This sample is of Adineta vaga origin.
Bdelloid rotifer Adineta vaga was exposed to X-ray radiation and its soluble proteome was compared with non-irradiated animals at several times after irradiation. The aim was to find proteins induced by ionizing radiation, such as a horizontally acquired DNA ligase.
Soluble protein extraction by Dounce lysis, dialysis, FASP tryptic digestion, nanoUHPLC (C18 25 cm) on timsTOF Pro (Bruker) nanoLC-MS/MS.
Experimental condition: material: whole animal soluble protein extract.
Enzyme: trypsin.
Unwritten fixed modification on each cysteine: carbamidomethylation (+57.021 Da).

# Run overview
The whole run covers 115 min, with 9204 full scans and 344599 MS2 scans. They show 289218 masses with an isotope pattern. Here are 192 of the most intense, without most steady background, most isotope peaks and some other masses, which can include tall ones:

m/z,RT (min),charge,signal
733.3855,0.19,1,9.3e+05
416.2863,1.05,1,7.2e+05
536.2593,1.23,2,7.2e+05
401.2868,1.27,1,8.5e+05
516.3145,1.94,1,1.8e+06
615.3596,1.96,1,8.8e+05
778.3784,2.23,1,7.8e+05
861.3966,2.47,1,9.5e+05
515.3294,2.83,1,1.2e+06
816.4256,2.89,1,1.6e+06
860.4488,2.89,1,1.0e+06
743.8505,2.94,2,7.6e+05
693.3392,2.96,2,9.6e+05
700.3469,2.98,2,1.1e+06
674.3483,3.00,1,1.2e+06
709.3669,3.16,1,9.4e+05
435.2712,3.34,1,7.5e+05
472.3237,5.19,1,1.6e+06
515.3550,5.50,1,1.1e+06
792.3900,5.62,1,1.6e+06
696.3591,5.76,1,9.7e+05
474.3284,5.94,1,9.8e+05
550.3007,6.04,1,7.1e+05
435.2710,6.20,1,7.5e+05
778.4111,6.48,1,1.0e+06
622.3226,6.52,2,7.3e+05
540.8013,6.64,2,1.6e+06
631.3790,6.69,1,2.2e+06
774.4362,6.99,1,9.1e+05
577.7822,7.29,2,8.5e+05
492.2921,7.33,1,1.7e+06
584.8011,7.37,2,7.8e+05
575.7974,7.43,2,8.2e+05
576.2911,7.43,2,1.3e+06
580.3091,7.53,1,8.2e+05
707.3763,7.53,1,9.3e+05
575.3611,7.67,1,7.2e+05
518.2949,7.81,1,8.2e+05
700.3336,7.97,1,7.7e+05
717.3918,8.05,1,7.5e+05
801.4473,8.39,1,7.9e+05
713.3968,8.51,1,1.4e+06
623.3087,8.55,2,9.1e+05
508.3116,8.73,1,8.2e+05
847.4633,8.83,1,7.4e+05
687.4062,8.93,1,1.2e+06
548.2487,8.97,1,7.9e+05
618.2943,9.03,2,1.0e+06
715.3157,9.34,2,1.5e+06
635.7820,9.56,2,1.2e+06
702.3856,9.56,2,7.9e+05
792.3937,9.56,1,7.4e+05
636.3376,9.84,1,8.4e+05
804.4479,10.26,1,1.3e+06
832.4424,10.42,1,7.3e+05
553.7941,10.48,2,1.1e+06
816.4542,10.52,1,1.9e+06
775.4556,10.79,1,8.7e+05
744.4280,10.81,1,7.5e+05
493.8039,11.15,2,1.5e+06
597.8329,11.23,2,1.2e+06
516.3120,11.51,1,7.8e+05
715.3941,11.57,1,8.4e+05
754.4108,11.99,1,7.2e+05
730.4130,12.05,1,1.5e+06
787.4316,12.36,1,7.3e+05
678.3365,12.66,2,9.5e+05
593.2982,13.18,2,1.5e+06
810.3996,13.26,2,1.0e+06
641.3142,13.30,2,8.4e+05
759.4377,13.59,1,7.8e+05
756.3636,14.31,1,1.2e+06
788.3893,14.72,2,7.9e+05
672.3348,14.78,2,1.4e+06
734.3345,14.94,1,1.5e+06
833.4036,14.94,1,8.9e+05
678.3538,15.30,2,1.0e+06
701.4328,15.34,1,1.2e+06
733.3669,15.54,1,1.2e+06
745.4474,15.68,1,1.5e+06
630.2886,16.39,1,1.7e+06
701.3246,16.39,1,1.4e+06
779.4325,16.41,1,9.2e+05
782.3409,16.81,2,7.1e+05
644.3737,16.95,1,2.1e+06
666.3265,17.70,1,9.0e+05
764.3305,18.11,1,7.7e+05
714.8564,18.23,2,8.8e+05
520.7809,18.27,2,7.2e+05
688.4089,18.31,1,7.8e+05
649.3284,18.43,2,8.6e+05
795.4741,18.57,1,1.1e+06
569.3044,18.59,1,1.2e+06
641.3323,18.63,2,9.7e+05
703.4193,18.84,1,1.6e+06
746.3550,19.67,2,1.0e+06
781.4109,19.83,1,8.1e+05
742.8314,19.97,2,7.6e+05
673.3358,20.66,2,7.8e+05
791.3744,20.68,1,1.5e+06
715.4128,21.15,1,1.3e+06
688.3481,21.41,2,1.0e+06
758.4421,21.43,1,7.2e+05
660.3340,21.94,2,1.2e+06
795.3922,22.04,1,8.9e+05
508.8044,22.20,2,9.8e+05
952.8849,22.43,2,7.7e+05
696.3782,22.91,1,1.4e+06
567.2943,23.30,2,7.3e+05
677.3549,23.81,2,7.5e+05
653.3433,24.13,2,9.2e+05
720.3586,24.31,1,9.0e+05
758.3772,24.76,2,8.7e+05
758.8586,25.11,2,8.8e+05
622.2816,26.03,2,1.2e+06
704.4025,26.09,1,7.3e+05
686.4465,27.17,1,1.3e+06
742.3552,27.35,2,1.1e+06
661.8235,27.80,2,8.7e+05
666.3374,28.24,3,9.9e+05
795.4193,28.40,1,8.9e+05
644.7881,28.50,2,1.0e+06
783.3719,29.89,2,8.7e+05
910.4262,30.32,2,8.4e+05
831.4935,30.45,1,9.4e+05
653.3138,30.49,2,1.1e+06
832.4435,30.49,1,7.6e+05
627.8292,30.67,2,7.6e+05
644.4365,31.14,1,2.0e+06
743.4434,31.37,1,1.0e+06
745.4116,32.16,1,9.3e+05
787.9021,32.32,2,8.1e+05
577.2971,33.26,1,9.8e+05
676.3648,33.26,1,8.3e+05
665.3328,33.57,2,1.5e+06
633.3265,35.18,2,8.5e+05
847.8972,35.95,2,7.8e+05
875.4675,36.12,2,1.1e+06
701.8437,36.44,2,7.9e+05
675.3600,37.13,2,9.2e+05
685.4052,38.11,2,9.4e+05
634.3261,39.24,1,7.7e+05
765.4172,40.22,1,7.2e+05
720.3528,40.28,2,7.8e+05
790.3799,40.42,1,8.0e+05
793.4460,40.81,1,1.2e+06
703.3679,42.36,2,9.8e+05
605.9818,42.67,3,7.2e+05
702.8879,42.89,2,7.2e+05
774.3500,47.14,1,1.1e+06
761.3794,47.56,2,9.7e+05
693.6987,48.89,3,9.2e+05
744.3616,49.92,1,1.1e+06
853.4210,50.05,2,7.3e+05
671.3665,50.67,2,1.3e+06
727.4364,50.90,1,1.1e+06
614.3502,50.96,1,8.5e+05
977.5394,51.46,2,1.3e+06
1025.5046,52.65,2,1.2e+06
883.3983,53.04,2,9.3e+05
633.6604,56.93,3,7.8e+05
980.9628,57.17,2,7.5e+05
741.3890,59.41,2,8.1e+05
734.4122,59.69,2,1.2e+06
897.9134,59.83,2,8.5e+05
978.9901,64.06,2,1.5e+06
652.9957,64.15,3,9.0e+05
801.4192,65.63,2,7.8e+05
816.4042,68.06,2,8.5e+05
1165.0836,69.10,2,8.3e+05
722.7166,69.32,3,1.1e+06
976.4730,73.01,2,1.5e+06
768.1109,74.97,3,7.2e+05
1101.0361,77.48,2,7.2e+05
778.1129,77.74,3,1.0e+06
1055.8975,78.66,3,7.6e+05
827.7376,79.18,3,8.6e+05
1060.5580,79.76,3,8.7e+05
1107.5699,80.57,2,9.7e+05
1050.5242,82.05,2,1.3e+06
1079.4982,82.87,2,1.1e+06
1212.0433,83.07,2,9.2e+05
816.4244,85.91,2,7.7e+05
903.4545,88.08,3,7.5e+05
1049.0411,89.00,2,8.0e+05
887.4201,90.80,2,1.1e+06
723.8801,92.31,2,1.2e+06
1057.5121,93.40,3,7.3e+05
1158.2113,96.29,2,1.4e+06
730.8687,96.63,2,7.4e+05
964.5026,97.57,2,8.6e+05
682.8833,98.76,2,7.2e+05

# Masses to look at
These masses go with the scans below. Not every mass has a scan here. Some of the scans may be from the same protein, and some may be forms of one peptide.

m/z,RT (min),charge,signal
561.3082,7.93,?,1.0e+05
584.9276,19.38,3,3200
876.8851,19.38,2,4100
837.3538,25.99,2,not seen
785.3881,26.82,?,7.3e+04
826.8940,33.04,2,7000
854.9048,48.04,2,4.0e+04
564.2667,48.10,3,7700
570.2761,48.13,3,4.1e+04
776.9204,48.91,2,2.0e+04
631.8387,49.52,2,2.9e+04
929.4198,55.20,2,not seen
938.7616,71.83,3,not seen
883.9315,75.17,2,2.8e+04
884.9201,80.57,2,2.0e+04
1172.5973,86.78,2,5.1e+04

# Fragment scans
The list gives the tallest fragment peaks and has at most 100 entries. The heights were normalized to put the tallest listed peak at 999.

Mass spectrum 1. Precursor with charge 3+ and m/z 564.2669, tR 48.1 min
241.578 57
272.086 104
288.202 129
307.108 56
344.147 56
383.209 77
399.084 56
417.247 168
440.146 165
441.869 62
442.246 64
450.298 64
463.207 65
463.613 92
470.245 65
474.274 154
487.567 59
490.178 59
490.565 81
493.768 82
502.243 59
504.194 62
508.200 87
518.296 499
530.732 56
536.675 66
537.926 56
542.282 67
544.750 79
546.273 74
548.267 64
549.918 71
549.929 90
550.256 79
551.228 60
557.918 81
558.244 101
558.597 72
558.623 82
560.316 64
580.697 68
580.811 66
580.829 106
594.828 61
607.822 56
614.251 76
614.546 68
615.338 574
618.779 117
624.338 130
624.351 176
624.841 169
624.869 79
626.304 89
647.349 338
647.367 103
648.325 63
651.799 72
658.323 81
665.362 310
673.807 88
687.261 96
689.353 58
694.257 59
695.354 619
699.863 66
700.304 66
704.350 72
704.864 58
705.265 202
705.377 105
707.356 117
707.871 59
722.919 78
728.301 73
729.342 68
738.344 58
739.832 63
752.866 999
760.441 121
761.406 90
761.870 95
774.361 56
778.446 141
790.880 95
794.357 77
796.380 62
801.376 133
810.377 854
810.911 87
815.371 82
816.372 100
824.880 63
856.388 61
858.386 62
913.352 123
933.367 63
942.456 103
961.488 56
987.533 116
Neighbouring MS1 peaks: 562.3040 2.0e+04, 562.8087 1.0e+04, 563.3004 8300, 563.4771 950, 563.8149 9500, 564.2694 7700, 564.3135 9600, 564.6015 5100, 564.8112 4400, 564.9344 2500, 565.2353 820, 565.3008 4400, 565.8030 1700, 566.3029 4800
Annotation: no ion series assigned
Top candidate: no peptide assigned

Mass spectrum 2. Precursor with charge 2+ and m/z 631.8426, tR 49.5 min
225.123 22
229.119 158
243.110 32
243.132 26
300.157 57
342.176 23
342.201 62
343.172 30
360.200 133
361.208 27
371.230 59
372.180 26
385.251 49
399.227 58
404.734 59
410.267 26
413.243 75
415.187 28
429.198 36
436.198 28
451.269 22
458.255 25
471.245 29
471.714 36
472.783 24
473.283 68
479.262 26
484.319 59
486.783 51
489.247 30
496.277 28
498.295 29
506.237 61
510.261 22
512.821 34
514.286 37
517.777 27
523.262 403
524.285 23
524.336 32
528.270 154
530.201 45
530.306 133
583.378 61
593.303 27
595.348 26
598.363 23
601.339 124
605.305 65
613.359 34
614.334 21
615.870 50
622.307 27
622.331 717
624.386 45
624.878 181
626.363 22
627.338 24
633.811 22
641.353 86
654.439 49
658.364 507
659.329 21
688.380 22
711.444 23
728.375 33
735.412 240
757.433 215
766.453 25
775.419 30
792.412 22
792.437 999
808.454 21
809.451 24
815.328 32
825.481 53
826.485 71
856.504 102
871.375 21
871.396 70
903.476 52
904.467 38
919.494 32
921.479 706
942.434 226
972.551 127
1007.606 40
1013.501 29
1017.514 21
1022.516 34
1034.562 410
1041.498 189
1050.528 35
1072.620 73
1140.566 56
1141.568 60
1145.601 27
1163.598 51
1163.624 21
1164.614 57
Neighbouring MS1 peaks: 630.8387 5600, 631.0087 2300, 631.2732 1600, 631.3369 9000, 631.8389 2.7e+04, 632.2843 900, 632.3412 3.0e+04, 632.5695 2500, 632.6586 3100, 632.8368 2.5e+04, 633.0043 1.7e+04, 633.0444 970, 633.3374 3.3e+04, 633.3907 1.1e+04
Annotation:
y3+ +ANR	360.200
y4+ +Y	523.262
y5+ +V	622.331
y6+ +I	735.412
y7+ +G	792.437
y8+ +E	921.479
y9+ +I	1034.562
y9++	517.777
y10+ +E	1163.598
b2+ +VE	229.119
b3+ +I	342.201
b4+ +E	471.245
b5+ +G	528.270
b6+ +I	641.353
b8+ +VY	903.476
y3-NH3+	343.172
y4-NH3+	506.237
y5-NH3+	605.305
y7-NH3+	775.419
y8-NH3+	904.467
y10-H2O+	1145.601
b5-H2O+	510.261
a6+	613.359
internal EI-H2O	225.123
internal EI	243.132
internal IEG	300.157
internal EIE	372.180
internal EGIV	399.227
internal IEGI	413.243
internal EIEG	429.198
Top candidate: VEIEGIVYANR (firm, 99%)
Protein: Sodefrin repeats A (B3G3Z6, Adineta vaga)

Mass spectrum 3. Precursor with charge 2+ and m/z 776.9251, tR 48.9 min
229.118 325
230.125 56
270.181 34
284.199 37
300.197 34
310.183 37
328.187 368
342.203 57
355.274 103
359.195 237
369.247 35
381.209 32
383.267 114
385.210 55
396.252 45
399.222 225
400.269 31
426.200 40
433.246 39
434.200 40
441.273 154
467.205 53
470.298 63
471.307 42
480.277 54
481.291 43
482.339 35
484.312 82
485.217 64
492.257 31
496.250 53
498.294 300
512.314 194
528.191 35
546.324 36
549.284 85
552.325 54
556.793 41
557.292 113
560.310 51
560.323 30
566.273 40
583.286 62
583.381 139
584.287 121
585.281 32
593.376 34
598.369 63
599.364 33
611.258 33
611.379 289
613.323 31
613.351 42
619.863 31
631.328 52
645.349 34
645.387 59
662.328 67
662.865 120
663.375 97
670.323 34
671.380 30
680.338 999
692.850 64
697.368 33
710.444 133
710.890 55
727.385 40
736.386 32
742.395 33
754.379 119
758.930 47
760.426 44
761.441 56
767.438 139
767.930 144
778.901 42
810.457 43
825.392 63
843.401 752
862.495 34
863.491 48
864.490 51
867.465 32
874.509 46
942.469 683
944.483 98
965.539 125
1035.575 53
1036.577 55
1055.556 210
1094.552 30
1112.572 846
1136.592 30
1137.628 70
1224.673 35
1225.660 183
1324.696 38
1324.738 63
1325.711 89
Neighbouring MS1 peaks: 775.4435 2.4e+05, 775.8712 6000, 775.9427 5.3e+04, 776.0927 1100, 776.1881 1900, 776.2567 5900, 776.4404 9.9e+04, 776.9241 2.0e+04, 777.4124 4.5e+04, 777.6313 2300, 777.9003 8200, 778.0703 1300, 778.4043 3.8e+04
Annotation:
y3+ +PDK	359.195
y4+ +H	496.250
y5+ +S	583.286
y6+ +P	680.338
y7+ +Y	843.401
y8+ +V	942.469
y9+ +I	1055.556
y10+ +G	1112.572
y10++	556.793
y11+ +I	1225.660
y11++	613.323
y12+ +V	1324.738
y12++	662.865
y13++ +E	727.385
b2+ +VE	229.118
b3+ +V	328.187
b4+ +I	441.273
b5+ +G	498.294
b6+ +I	611.379
b7+ +V	710.444
y6-H2O+	662.328
y7-H2O+	825.392
y10-H2O+	1094.552
b5-H2O+	480.277
b6-H2O+	593.376
a3+	300.197
a5+	470.298
a6+	583.381
precursor-H2O++	767.930
internal VIG	270.181
internal IGI	284.199
internal EVI	342.203
internal VIGI	383.267
internal EVIG	399.222
internal GIVY	433.246
internal YPSH	485.217
Top candidate: VEVIGIVYPSHPDK (firm, 99%)
Protein: Sodefrin repeats A (B3G3Z6, Adineta vaga)

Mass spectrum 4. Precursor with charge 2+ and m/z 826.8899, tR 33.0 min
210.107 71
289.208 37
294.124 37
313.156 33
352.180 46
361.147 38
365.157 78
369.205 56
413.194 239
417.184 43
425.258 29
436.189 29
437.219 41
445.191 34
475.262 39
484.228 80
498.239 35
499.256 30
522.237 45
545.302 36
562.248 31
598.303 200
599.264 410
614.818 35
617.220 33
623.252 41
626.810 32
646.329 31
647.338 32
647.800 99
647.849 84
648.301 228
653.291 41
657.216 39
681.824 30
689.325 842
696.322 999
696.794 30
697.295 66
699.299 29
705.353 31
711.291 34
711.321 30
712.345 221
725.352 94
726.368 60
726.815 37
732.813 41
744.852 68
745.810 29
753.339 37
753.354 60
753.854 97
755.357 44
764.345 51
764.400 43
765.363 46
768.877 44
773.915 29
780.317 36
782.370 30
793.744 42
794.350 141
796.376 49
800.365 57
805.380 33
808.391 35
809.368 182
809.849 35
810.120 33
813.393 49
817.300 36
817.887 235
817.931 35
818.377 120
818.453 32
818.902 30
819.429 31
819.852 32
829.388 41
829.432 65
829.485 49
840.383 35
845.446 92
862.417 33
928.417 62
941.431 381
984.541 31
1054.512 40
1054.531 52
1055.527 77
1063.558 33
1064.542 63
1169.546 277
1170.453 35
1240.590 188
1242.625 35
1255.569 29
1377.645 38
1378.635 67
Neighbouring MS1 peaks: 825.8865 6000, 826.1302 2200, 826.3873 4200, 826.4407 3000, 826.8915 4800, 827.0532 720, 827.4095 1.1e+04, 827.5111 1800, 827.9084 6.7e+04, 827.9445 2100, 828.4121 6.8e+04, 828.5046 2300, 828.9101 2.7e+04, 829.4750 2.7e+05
Annotation:
y4+	475.262
y6+ +SY	725.352
y7+ +D	840.383
y8+ +T	941.431
y9+ +I	1054.512
y10+ +D	1169.546
y11+ +A	1240.590
y12+ +H	1377.645
y12++	689.325
y13++ +Q	753.354
b3+ +FQH	413.194
b4+ +A	484.228
b5+ +D	599.264
b6+ +I	712.345
b7+ +T	813.393
b8+ +D	928.417
y13-NH3++	744.852
b7-NH3+	796.376
precursor-H2O++	817.887
precursor-NH3++	818.377
internal HADI	437.219
internal DITD	445.191
y13++ M+1	753.854
Top candidate: FQHADITDSYSNVR (firm, 99%)
Protein: Sodefrin repeats A (B3G3Z6, Adineta vaga)

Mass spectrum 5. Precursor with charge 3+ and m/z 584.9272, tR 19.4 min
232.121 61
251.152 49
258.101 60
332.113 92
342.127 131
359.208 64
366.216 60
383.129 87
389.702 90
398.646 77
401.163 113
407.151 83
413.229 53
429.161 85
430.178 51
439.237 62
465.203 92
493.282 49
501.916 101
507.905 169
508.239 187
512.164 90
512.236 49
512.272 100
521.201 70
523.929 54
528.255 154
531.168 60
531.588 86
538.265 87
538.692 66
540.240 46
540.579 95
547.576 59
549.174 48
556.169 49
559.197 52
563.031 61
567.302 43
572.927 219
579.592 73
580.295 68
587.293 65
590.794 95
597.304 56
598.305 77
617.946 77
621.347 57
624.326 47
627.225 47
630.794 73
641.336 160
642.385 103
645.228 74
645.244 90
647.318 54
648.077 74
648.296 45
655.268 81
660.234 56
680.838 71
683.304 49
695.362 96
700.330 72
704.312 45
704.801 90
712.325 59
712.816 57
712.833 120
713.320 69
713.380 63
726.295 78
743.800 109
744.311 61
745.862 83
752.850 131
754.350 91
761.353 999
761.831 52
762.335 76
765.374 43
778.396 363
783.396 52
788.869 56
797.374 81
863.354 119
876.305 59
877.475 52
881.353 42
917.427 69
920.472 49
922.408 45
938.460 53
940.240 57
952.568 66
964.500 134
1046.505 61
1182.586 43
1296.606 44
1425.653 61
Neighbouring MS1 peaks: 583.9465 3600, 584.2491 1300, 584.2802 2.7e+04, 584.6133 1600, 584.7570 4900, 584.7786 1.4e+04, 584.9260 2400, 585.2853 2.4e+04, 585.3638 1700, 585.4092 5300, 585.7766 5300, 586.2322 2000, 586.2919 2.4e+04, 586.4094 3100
Annotation:
y3+ +THR	413.229
y4+ +D	528.255
y5+ +I	641.336
y6+ +H	778.396
y6++	389.702
y7+ +V	877.475
y7++	439.237
y8+ +S	964.500
y10++ +SE	590.794
y11++ +D	648.296
y12++ +E	712.816
y13++ +P	761.353
y13+++	507.905
b6+	660.234
b8+ +ES	876.305
y9-H2O++	538.265
y12-NH3++	704.312
y13-NH3++	752.850
internal EDS	332.113
internal PEDS	429.161
y13+++ M+1	508.239
y12++ M+1	713.320
Top candidate: CAPEDSESVHIDTHR (firm, 99%)
Protein: Sodefrin repeats A (B3G3Z6, Adineta vaga)

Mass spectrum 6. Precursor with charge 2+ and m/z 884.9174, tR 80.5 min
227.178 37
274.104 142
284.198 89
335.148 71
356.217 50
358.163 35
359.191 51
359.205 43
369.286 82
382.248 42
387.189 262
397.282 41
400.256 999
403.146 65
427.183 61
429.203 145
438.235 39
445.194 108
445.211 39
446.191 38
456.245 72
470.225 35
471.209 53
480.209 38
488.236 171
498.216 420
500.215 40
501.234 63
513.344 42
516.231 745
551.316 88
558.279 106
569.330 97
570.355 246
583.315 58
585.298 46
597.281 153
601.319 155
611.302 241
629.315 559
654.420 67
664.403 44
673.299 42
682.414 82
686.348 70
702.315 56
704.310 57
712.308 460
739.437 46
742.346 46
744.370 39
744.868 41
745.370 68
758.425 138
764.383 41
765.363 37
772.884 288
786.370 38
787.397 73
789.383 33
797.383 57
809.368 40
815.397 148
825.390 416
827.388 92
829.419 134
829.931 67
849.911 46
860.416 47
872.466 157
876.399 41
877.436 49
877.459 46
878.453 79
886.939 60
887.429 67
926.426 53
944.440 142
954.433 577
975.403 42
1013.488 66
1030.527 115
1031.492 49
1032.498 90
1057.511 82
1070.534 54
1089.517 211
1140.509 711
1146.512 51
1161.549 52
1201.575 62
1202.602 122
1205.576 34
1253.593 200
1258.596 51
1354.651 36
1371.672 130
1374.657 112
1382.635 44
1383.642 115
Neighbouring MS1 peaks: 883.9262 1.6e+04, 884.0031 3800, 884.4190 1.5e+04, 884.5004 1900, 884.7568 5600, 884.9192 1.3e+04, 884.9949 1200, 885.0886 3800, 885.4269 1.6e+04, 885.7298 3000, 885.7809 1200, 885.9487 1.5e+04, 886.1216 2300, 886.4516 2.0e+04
Annotation:
y2+ +CR	335.148
y3+ +Y	498.216
y4+ +V	597.281
y5+ +D	712.308
y6+ +I	825.390
y7+ +E	954.433
y8+ +W	1140.509
y9+ +I	1253.593
y10+ +E	1382.635
b3+ +ASD	274.104
b4+ +L	387.189
b5+ +E	516.231
b6+ +I	629.315
b7+ +W	815.397
b8+ +E	944.440
b9+ +I	1057.511
b6-H2O+	611.302
b7-H2O+	797.383
b8-H2O+	926.426
a4+	359.191
a5+	488.236
a6+	601.319
a7+	787.397
precursor-NH3++	876.399
internal LEI	356.217
internal DLE	358.163
internal SDLE	445.194
Top candidate: ASDLEIWEIDVYCR (firm, 99%)
Protein: Sodefrin repeats A (B3G3Z6, Adineta vaga) (or a close relative)

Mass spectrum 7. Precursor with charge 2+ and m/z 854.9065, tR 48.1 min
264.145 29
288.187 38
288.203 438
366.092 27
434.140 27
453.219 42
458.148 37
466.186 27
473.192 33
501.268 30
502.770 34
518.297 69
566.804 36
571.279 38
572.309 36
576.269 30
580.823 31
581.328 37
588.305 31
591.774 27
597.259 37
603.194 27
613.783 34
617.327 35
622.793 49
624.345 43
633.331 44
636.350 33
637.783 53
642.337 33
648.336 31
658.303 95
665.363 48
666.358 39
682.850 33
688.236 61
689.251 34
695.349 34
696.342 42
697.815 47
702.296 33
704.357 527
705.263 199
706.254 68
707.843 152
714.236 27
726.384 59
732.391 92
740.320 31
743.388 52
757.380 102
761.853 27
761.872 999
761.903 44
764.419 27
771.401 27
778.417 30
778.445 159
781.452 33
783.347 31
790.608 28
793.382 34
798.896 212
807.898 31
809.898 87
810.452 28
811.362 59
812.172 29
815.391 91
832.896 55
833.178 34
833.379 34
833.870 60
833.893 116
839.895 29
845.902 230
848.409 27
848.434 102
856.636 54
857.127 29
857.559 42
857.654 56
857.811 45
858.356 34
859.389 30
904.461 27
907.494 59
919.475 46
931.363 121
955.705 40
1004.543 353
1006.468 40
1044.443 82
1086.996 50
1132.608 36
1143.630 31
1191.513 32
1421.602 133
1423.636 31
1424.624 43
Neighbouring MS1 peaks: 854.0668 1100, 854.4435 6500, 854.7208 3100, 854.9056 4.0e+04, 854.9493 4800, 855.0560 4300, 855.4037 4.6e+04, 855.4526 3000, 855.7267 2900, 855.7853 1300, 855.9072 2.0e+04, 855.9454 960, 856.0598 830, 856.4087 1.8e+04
Annotation:
y2+ +LR	288.203
y4+ +TE	518.297
y5+ +F	665.363
y6+ +I	778.445
y7+ +E	907.494
y8+ +P	1004.543
y9++ +R	580.823
y10++ +S	624.345
y11++ +C	704.357
y12++ +D	761.872
b6+	705.263
b8+ +PE	931.363
b8++	466.186
b9+ +I	1044.443
b10+ +F	1191.513
b12+ +TE	1421.602
y4-NH3+	501.268
y5-NH3+	648.336
y9-NH3++	572.309
y11-H2O++	695.349
b6-NH3+	688.236
b11-H2O++	637.783
b12-H2O++	702.296
precursor-H2O++	845.902
internal PEIFT	588.305
y9++ M+1	581.328
Top candidate: ADDCSRPEIFTELR (firm, 99%)
Protein: Sodefrin repeats A (B3G3Z6, Adineta vaga)

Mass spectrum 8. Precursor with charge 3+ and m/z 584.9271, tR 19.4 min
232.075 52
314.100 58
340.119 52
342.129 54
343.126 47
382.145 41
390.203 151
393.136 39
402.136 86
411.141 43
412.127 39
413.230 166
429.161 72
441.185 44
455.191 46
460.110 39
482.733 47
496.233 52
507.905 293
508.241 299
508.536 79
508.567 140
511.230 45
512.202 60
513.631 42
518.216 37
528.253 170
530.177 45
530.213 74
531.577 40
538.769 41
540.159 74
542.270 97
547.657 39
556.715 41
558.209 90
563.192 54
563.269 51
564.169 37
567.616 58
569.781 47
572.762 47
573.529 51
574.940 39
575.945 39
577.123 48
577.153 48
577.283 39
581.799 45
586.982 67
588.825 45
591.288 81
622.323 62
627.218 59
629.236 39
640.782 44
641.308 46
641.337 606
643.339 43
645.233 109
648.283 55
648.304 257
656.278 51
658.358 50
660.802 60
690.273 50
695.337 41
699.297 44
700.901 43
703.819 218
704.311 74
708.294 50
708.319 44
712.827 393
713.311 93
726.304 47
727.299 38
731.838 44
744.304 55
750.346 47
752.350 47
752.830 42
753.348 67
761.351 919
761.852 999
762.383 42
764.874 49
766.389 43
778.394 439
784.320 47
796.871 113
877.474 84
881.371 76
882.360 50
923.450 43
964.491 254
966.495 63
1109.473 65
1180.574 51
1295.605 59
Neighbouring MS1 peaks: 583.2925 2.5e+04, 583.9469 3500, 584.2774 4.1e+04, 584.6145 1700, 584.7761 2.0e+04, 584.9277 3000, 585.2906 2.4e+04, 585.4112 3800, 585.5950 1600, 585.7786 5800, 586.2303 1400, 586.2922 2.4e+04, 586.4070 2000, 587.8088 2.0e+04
The same precursor as scan 5 and at about the same time. Shared peaks include scan 5's y5+, y6+, y7+, y8+, y11++, y12++, y13++ and y13+++.
Annotation:
y3+ +THR	413.230
y4+ +D	528.253
y5+ +I	641.337
y6+ +H	778.394
y7+ +V	877.474
y8+ +S	964.491
y10+ +SE	1180.574
y11+ +D	1295.605
y11++	648.304
y12++ +E	712.827
y13++ +P	761.351
y13+++	507.905
y14++ +A	796.871
b2+ +CA	232.075
b10++	556.715
y4-NH3+	511.230
y9-NH3++	538.769
y12-H2O++	703.819
y12-NH3++	704.311
y13-H2O++	752.350
y13-NH3++	752.830
internal PED	342.129
internal PEDS	429.161
internal PEDSE	558.209
internal PEDSES	645.233
y13+++ M+1	508.241
y13++ M+1	761.852
Top candidate: CAPEDSESVHIDTHR (firm, 99%)
Protein: Sodefrin repeats A (B3G3Z6, Adineta vaga)

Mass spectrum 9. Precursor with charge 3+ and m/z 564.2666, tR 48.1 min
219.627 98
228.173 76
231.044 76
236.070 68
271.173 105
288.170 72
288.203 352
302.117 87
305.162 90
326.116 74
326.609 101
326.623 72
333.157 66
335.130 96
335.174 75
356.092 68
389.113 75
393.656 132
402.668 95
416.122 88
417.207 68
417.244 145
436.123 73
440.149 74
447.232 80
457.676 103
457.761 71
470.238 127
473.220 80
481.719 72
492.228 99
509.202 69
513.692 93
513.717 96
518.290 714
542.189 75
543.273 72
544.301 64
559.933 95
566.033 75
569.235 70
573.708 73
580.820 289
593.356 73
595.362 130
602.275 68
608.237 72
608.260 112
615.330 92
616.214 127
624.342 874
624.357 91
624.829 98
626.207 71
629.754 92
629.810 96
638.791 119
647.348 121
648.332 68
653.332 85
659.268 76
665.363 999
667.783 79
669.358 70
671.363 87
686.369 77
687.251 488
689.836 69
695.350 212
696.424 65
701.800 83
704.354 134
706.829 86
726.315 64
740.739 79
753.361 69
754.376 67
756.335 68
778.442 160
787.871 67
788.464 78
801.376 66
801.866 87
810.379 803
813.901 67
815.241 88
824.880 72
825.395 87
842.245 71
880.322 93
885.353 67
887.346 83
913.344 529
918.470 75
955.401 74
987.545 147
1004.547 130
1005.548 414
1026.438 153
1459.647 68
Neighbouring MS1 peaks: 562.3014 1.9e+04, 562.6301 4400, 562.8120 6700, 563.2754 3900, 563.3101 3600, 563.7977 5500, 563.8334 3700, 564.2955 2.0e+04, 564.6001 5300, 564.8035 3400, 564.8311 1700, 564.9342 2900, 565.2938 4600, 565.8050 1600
Annotation:
y2+ +LR	288.203
y3+ +E	417.244
y4+ +T	518.290
y5+ +F	665.363
y6+ +I	778.442
y8+ +PE	1004.547
y9++ +R	580.820
y10++ +S	624.342
y11++ +C	704.354
y13++ +D[Dehydrated]D	810.379
b6+	687.251
b8+ +PE	913.344
b9+ +I	1026.438
b9++	513.717
y2-NH3+	271.173
y5-H2O+	647.348
y5-NH3+	648.332
y10-H2O++	615.330
y11-H2O++	695.350
y12-NH3++	753.361
y13-H2O++	801.376
y13-NH3++	801.866
b6-H2O++	335.130
a8+	885.353
internal SRPE	470.238
Top candidate: AD[Dehydrated]DCSRPEIFTELR (tentative, 40%); else ADD[Dehydrated]CSRPEIFTELR (tentative, 40%); else ADDCS[Dehydrated]RPEIFTELR (speculative, 10%)
The fragments leave the site open.
Protein: Sodefrin repeats A (B3G3Z6, Adineta vaga)

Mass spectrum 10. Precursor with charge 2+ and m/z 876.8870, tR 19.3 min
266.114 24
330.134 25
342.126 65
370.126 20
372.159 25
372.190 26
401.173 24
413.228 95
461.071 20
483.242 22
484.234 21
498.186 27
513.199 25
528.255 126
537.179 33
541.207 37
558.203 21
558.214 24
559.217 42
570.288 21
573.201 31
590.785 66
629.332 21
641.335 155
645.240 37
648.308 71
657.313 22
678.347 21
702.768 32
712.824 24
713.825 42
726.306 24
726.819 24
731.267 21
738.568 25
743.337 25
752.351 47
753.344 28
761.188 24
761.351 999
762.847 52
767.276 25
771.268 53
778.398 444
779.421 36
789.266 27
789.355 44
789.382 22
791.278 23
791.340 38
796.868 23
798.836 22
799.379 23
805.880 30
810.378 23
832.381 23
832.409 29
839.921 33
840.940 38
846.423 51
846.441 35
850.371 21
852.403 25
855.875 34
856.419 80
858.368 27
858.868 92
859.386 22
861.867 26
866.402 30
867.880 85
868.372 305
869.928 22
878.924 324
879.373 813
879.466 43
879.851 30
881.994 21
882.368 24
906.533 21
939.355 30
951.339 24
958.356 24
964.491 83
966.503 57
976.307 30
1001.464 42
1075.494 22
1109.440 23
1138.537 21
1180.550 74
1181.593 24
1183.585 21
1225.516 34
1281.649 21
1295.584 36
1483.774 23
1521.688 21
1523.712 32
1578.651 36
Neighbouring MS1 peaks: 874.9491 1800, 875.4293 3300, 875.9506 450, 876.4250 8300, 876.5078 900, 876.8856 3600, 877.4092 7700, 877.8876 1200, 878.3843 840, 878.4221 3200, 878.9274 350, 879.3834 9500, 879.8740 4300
The same neutral mass as scan 8, at another charge and at about the same time. The peaks in common include scan 8's y6+, y8+, y10+, y11+, y11++, y12++, y13++ and y14++.
Annotation:
y3+ +THR	413.228
y4+ +D	528.255
y5+ +I	641.335
y6+ +H	778.398
y8+ +SV	964.491
y10+ +SE	1180.550
y10++	590.785
y11+ +D	1295.584
y11++	648.308
y12++ +E	712.824
y13+ +P	1521.688
y13++	761.351
y14++ +A	796.868
b5+	573.201
b7+ +SE	789.266
b11+	1225.516
b14+ +DTH	1578.651
y13-H2O++	752.351
b7-H2O+	771.268
precursor-H2O++	867.880
precursor-NH3++	868.372
internal PEDSE	558.203
internal PEDSES	645.240
Top candidate: CAPEDSESVHIDTHR (firm, 99%)
Protein: Sodefrin repeats A (B3G3Z6, Adineta vaga)

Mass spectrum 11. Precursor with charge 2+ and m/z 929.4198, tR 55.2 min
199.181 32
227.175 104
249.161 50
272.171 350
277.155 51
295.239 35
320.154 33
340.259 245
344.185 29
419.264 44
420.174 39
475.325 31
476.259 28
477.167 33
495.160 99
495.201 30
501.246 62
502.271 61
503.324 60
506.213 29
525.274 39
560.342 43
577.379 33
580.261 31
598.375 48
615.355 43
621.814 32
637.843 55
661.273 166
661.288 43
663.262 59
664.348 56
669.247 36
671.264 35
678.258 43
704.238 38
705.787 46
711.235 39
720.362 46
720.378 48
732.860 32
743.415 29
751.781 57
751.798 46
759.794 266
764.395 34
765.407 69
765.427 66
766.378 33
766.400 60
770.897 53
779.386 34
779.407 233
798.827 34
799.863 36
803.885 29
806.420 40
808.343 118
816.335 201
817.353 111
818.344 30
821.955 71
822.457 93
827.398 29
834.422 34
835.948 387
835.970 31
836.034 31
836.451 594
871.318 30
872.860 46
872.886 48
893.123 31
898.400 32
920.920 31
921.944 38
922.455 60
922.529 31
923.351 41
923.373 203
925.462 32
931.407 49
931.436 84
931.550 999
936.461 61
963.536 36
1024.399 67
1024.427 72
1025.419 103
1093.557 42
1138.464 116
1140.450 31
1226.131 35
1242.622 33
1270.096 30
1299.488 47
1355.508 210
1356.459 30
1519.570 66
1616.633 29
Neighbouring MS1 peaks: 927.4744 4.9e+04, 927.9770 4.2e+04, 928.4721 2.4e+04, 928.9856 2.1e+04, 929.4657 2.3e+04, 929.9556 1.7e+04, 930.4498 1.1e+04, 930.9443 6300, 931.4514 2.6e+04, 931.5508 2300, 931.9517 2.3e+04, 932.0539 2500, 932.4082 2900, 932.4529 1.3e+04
Annotation:
y2+ +PR	272.171
y4+ +ND	501.246
y5+ +C	661.273
y6+ +F	808.343
y7+ +D	923.373
y8+ +T	1024.427
y9+ +N	1138.464
y11+ +GC	1355.508
y11++	678.258
y12++ +Y	759.794
y13++ +I	816.335
y14++ +I	872.886
b2+ +LI	227.175
b3+ +I	340.259
b4+ +Y	503.324
b5+ +G	560.342
b6+ +C	720.378
b7+ +N	834.422
y11-H2O++	669.247
a2+	199.181
a7+	806.420
precursor-NH3++	920.920
Top candidate: LIIYGCNTDFCNDPR (firm, 99%)
Protein: Sodefrin repeats A (B3G3Z6, Adineta vaga)

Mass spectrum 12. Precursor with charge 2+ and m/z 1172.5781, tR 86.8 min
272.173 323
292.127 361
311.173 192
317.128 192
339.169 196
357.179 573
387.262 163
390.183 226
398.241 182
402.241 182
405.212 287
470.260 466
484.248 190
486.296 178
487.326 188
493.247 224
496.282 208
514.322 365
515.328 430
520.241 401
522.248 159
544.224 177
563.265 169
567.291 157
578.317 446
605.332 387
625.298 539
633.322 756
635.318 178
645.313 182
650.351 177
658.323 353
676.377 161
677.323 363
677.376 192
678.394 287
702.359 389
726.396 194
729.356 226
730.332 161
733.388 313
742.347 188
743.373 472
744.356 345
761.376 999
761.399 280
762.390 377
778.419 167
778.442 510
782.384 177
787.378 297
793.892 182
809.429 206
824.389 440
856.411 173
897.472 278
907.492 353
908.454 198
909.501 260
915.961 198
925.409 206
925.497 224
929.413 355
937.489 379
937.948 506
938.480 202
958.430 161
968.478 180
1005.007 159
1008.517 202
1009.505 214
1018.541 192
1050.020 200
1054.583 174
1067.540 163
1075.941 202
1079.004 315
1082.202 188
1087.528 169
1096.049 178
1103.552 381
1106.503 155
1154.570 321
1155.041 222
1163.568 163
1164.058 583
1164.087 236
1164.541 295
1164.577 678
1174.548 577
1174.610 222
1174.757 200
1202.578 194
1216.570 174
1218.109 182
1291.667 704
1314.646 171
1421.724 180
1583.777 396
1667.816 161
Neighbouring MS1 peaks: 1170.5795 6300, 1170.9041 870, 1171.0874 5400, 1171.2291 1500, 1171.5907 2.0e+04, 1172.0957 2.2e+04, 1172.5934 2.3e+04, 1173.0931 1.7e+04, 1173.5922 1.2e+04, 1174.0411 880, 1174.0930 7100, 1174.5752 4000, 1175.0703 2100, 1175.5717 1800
Annotation:
y7+	677.323
y8+ +F	824.389
y9+ +L	937.489
y12+ +LTY	1314.646
y15+ +PGD	1583.777
y16++ +Q	856.411
y17++ +Y	937.948
b3+ +ENL	357.179
b4+ +L	470.260
b5+ +Y	633.322
b6+ +Q	761.376
b14+	1667.816
b3-H2O+	339.169
b6-H2O+	743.373
b6-NH3+	744.356
a5+	605.332
a6+	733.388
precursor-H2O++	1163.568
precursor-NH3++	1164.058
internal LYQ	405.212
Top candidate: ENLLYQPGDLTYLFNQSSGGK (good, 90%)
Protein: Sodefrin repeats A (B3G3Z6, Adineta vaga)

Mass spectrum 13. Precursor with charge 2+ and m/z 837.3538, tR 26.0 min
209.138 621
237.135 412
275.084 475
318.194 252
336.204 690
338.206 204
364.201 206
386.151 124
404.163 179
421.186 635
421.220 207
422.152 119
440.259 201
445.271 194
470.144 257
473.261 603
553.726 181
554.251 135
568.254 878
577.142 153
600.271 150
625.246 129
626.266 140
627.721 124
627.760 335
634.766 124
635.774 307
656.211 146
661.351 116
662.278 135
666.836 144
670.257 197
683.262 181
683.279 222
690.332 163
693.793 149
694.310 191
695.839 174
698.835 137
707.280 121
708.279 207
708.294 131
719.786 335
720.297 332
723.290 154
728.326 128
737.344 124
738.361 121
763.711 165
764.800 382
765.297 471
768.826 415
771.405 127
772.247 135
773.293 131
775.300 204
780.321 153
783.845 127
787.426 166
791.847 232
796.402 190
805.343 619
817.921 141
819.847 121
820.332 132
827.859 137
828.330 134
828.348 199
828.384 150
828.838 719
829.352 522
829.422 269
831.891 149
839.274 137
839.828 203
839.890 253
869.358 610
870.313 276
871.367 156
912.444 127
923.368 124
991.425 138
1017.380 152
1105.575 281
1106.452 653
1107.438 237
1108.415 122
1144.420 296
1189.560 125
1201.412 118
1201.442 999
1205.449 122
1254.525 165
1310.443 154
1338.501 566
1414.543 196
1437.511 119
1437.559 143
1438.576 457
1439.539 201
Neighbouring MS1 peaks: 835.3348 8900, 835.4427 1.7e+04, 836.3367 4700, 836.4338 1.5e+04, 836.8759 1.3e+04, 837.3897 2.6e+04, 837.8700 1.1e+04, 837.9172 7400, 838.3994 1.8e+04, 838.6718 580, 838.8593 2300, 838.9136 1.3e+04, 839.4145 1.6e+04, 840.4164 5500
Annotation:
y3+ +CNK	421.186
y4+ +F	568.254
y5+ +D	683.279
y6+ +W	869.358
y8+ +CD	1144.420
y9+ +G	1201.442
y10+ +H	1338.501
y11+ +V	1437.559
y12++ +V	768.826
b2+ +HV	237.135
b3+ +V	336.204
b4+ +H	473.261
b7+ +GCD	805.343
b8+ +W	991.425
b9+ +D	1106.452
b9++	553.726
b11++ +FC	707.280
y3-NH3+	404.163
b3-H2O+	318.194
a2+	209.138
a4+	445.271
precursor-H2O++	828.348
precursor-NH3++	828.838
internal CN	275.084
internal FCN	422.152
internal HGCD	470.144
Top candidate: HVVHGCDWDFCNK (firm, 99%)
Protein: Sodefrin repeats A (B3G3Z6, Adineta vaga)

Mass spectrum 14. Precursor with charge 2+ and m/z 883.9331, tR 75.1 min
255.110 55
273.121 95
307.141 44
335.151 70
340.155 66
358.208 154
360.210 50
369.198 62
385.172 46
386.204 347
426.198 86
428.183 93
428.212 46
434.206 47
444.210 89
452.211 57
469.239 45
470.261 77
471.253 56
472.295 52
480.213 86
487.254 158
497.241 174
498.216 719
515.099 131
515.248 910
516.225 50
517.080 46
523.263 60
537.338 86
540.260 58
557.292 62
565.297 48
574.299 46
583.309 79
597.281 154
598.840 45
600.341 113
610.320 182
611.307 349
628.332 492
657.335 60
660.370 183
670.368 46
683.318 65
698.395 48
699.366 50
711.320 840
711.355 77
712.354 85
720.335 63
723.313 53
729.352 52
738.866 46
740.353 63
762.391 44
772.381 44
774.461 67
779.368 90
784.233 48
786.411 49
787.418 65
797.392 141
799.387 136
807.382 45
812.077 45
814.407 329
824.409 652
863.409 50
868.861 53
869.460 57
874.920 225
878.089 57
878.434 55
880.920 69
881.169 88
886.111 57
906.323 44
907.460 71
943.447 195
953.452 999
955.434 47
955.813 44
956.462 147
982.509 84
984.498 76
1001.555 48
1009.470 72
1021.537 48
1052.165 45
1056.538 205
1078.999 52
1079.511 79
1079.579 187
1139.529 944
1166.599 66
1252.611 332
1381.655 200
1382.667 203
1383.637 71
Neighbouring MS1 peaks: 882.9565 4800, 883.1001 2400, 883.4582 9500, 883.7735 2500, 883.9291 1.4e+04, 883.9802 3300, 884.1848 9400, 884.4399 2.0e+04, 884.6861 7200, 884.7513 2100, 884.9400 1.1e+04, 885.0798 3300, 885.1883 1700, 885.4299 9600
Annotation:
y2+ +CR	335.151
y3+ +Y	498.216
y4+ +V	597.281
y5+ +N	711.320
y6+ +I	824.409
y7+ +E	953.452
y8+ +W	1139.529
y9+ +I	1252.611
y10+ +E	1381.655
b3+ +ASN	273.121
b4+ +L	386.204
b5+ +E	515.248
b6+ +I	628.332
b7+ +W	814.407
b8+ +E	943.447
b9+ +I	1056.538
y6-NH3+	807.382
y11-H2O++	738.866
b3-H2O+	255.110
b5-H2O+	497.241
b6-H2O+	610.320
b6-NH3+	611.307
b7-NH3+	797.392
a4+	358.208
a5+	487.254
a7+	786.411
precursor-H2O++	874.920
internal SNLE	444.210
internal NLEI	470.261
y10+ M+1	1382.667
Top candidate: ASNLEIWEINVYCR (firm, 99%)
Protein: Sodefrin repeats A (B3G3Z6, Adineta vaga)

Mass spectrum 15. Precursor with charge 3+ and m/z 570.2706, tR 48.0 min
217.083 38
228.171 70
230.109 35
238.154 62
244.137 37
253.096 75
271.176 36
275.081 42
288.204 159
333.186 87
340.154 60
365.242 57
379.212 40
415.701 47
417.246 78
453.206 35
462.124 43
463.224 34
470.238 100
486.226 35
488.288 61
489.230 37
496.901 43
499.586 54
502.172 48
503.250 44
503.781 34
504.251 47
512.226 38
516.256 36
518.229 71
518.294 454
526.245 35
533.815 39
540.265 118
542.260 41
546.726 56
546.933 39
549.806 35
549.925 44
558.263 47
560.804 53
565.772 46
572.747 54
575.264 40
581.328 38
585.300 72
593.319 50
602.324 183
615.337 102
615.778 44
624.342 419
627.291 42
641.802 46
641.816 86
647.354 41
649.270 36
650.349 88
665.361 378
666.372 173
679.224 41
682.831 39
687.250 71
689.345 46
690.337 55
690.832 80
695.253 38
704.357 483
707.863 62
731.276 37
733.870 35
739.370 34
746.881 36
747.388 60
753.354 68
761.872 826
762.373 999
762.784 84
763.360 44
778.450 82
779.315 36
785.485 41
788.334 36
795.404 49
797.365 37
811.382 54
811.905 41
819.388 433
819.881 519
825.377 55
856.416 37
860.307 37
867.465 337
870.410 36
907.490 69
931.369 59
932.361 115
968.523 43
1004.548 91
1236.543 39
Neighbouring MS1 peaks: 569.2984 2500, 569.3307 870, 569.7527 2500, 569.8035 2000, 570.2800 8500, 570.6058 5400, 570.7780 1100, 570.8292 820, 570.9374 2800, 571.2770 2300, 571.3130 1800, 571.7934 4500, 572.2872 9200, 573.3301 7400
The same neutral mass as scan 7, in a different charge state and at about the same time. The peaks in common include that scan's y4+, y5+, y6+, y7+, y8+, y10++, y11++ and y12++.
Annotation:
y2+ +LR	288.204
y3+ +E	417.246
y4+ +T	518.294
y5+ +F	665.361
y5++	333.186
y6+ +I	778.450
y7+ +E	907.490
y8+ +P	1004.548
y10++ +SR	624.342
y11++ +C	704.357
y12++ +D	761.872
y13++ +D	819.388
b4+	462.124
b8+	931.369
y2-NH3+	271.176
y5-H2O+	647.354
y10-H2O++	615.337
y12-NH3++	753.354
b6-H2O+	687.250
internal SRPE	470.238
y12++ M+1	762.373
Top candidate: ADDCSRPEIFTELR (firm, 99%)
Protein: Sodefrin repeats A (B3G3Z6, Adineta vaga)

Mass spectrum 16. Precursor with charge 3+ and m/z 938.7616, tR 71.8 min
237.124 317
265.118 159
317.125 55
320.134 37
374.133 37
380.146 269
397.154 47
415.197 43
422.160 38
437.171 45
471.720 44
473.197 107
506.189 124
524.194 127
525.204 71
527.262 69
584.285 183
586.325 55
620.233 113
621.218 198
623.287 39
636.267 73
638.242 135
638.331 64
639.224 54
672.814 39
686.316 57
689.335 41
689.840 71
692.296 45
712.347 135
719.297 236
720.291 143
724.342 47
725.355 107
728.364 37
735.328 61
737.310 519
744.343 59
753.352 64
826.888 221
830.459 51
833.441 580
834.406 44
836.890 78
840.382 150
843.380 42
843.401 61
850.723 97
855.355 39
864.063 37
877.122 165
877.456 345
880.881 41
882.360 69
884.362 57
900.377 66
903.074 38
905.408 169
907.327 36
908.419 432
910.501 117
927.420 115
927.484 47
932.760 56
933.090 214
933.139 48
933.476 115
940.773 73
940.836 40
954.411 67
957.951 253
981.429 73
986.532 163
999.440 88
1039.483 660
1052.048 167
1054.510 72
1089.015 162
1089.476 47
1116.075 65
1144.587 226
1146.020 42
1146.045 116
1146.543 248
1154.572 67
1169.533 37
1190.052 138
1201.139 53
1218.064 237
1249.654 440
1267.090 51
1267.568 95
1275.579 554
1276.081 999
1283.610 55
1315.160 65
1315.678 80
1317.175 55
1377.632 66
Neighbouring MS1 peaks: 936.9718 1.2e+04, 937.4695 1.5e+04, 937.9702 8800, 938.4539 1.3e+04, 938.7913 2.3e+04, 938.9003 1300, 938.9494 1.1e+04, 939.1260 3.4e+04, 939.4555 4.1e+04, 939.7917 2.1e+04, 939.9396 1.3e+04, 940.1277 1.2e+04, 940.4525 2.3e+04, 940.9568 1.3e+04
Relative to scan 4, this peptide measures about 1161.50 Da heavier. The peaks in common include that scan's y6+, y7+, y9+, y10+, y12+, y12++ and y13++.
Annotation:
y5+	638.331
y6+ +S	725.355
y7+ +D	840.382
y9+ +IT	1054.510
y10+ +D	1169.533
y12+ +HA	1377.632
y12++	689.335
y13++ +Q	753.352
y14++ +F	826.888
y15++ +Y	908.419
y16++ +V	957.951
y17++ +Y	1039.483
y18++ +V	1089.015
y19++ +N	1146.045
y21++ +GS	1218.064
y22++ +D	1275.579
y22+++	850.723
b2+ +TY	265.118
b3+ +D	380.146
b4+ +G	437.171
b5+ +S	524.194
b6+ +N	638.242
b7+ +V	737.310
b8+ +Y	900.377
b9+ +V	999.440
b15++	880.881
y13-H2O++	744.343
b5-H2O+	506.189
b6-H2O+	620.233
b6-NH3+	621.218
b7-H2O+	719.297
b7-NH3+	720.291
b8-H2O+	882.360
b9-H2O+	981.429
a2+	237.124
precursor-H2O+++	932.760
precursor-NH3+++	933.090
internal DGSN	374.133
y19++ M+1	1146.543
y22++ M+1	1276.081
Top candidate: TYDGSNVYVYFQHADITDSYSNVR (firm, 99%)
Protein: Sodefrin repeats A (B3G3Z6, Adineta vaga)

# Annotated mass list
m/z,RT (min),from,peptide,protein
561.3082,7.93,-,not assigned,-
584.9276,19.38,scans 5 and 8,CAPEDSESVHIDTHR,Sodefrin repeats A (B3G3Z6)
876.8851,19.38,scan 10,CAPEDSESVHIDTHR,Sodefrin repeats A (B3G3Z6)
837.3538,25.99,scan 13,HVVHGCDWDFCNK,Sodefrin repeats A (B3G3Z6)
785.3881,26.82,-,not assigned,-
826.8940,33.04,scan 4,FQHADITDSYSNVR,Sodefrin repeats A (B3G3Z6)
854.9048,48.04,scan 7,ADDCSRPEIFTELR,Sodefrin repeats A (B3G3Z6)
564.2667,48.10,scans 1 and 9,AD[Dehydrated]DCSRPEIFTELR (site uncertain),Sodefrin repeats A (B3G3Z6)
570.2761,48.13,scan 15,ADDCSRPEIFTELR,Sodefrin repeats A (B3G3Z6)
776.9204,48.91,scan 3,VEVIGIVYPSHPDK,Sodefrin repeats A (B3G3Z6)
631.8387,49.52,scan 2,VEIEGIVYANR,Sodefrin repeats A (B3G3Z6)
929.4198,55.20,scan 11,LIIYGCNTDFCNDPR,Sodefrin repeats A (B3G3Z6)
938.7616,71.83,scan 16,TYDGSNVYVYFQHADITDSYSNVR,Sodefrin repeats A (B3G3Z6)
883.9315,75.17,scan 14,ASNLEIWEINVYCR,Sodefrin repeats A (B3G3Z6)
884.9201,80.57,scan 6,ASDLEIWEIDVYCR,Sodefrin repeats A (B3G3Z6) (or a close relative)
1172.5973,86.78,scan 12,ENLLYQPGDLTYLFNQSSGGK,Sodefrin repeats A (B3G3Z6)

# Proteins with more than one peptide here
- Scans 2, 3, 4, 5, 6, 7, 8, 9, 10, 11, 12, 13, 14, 15 and 16: 11 peptides of Sodefrin repeats A (B3G3Z6, Adineta vaga). These scans cover residues 103-115, 468-542, 577-600, 735-748 and 880-894 of its 1708 residues. 1 of the peptides could also come from a close relative.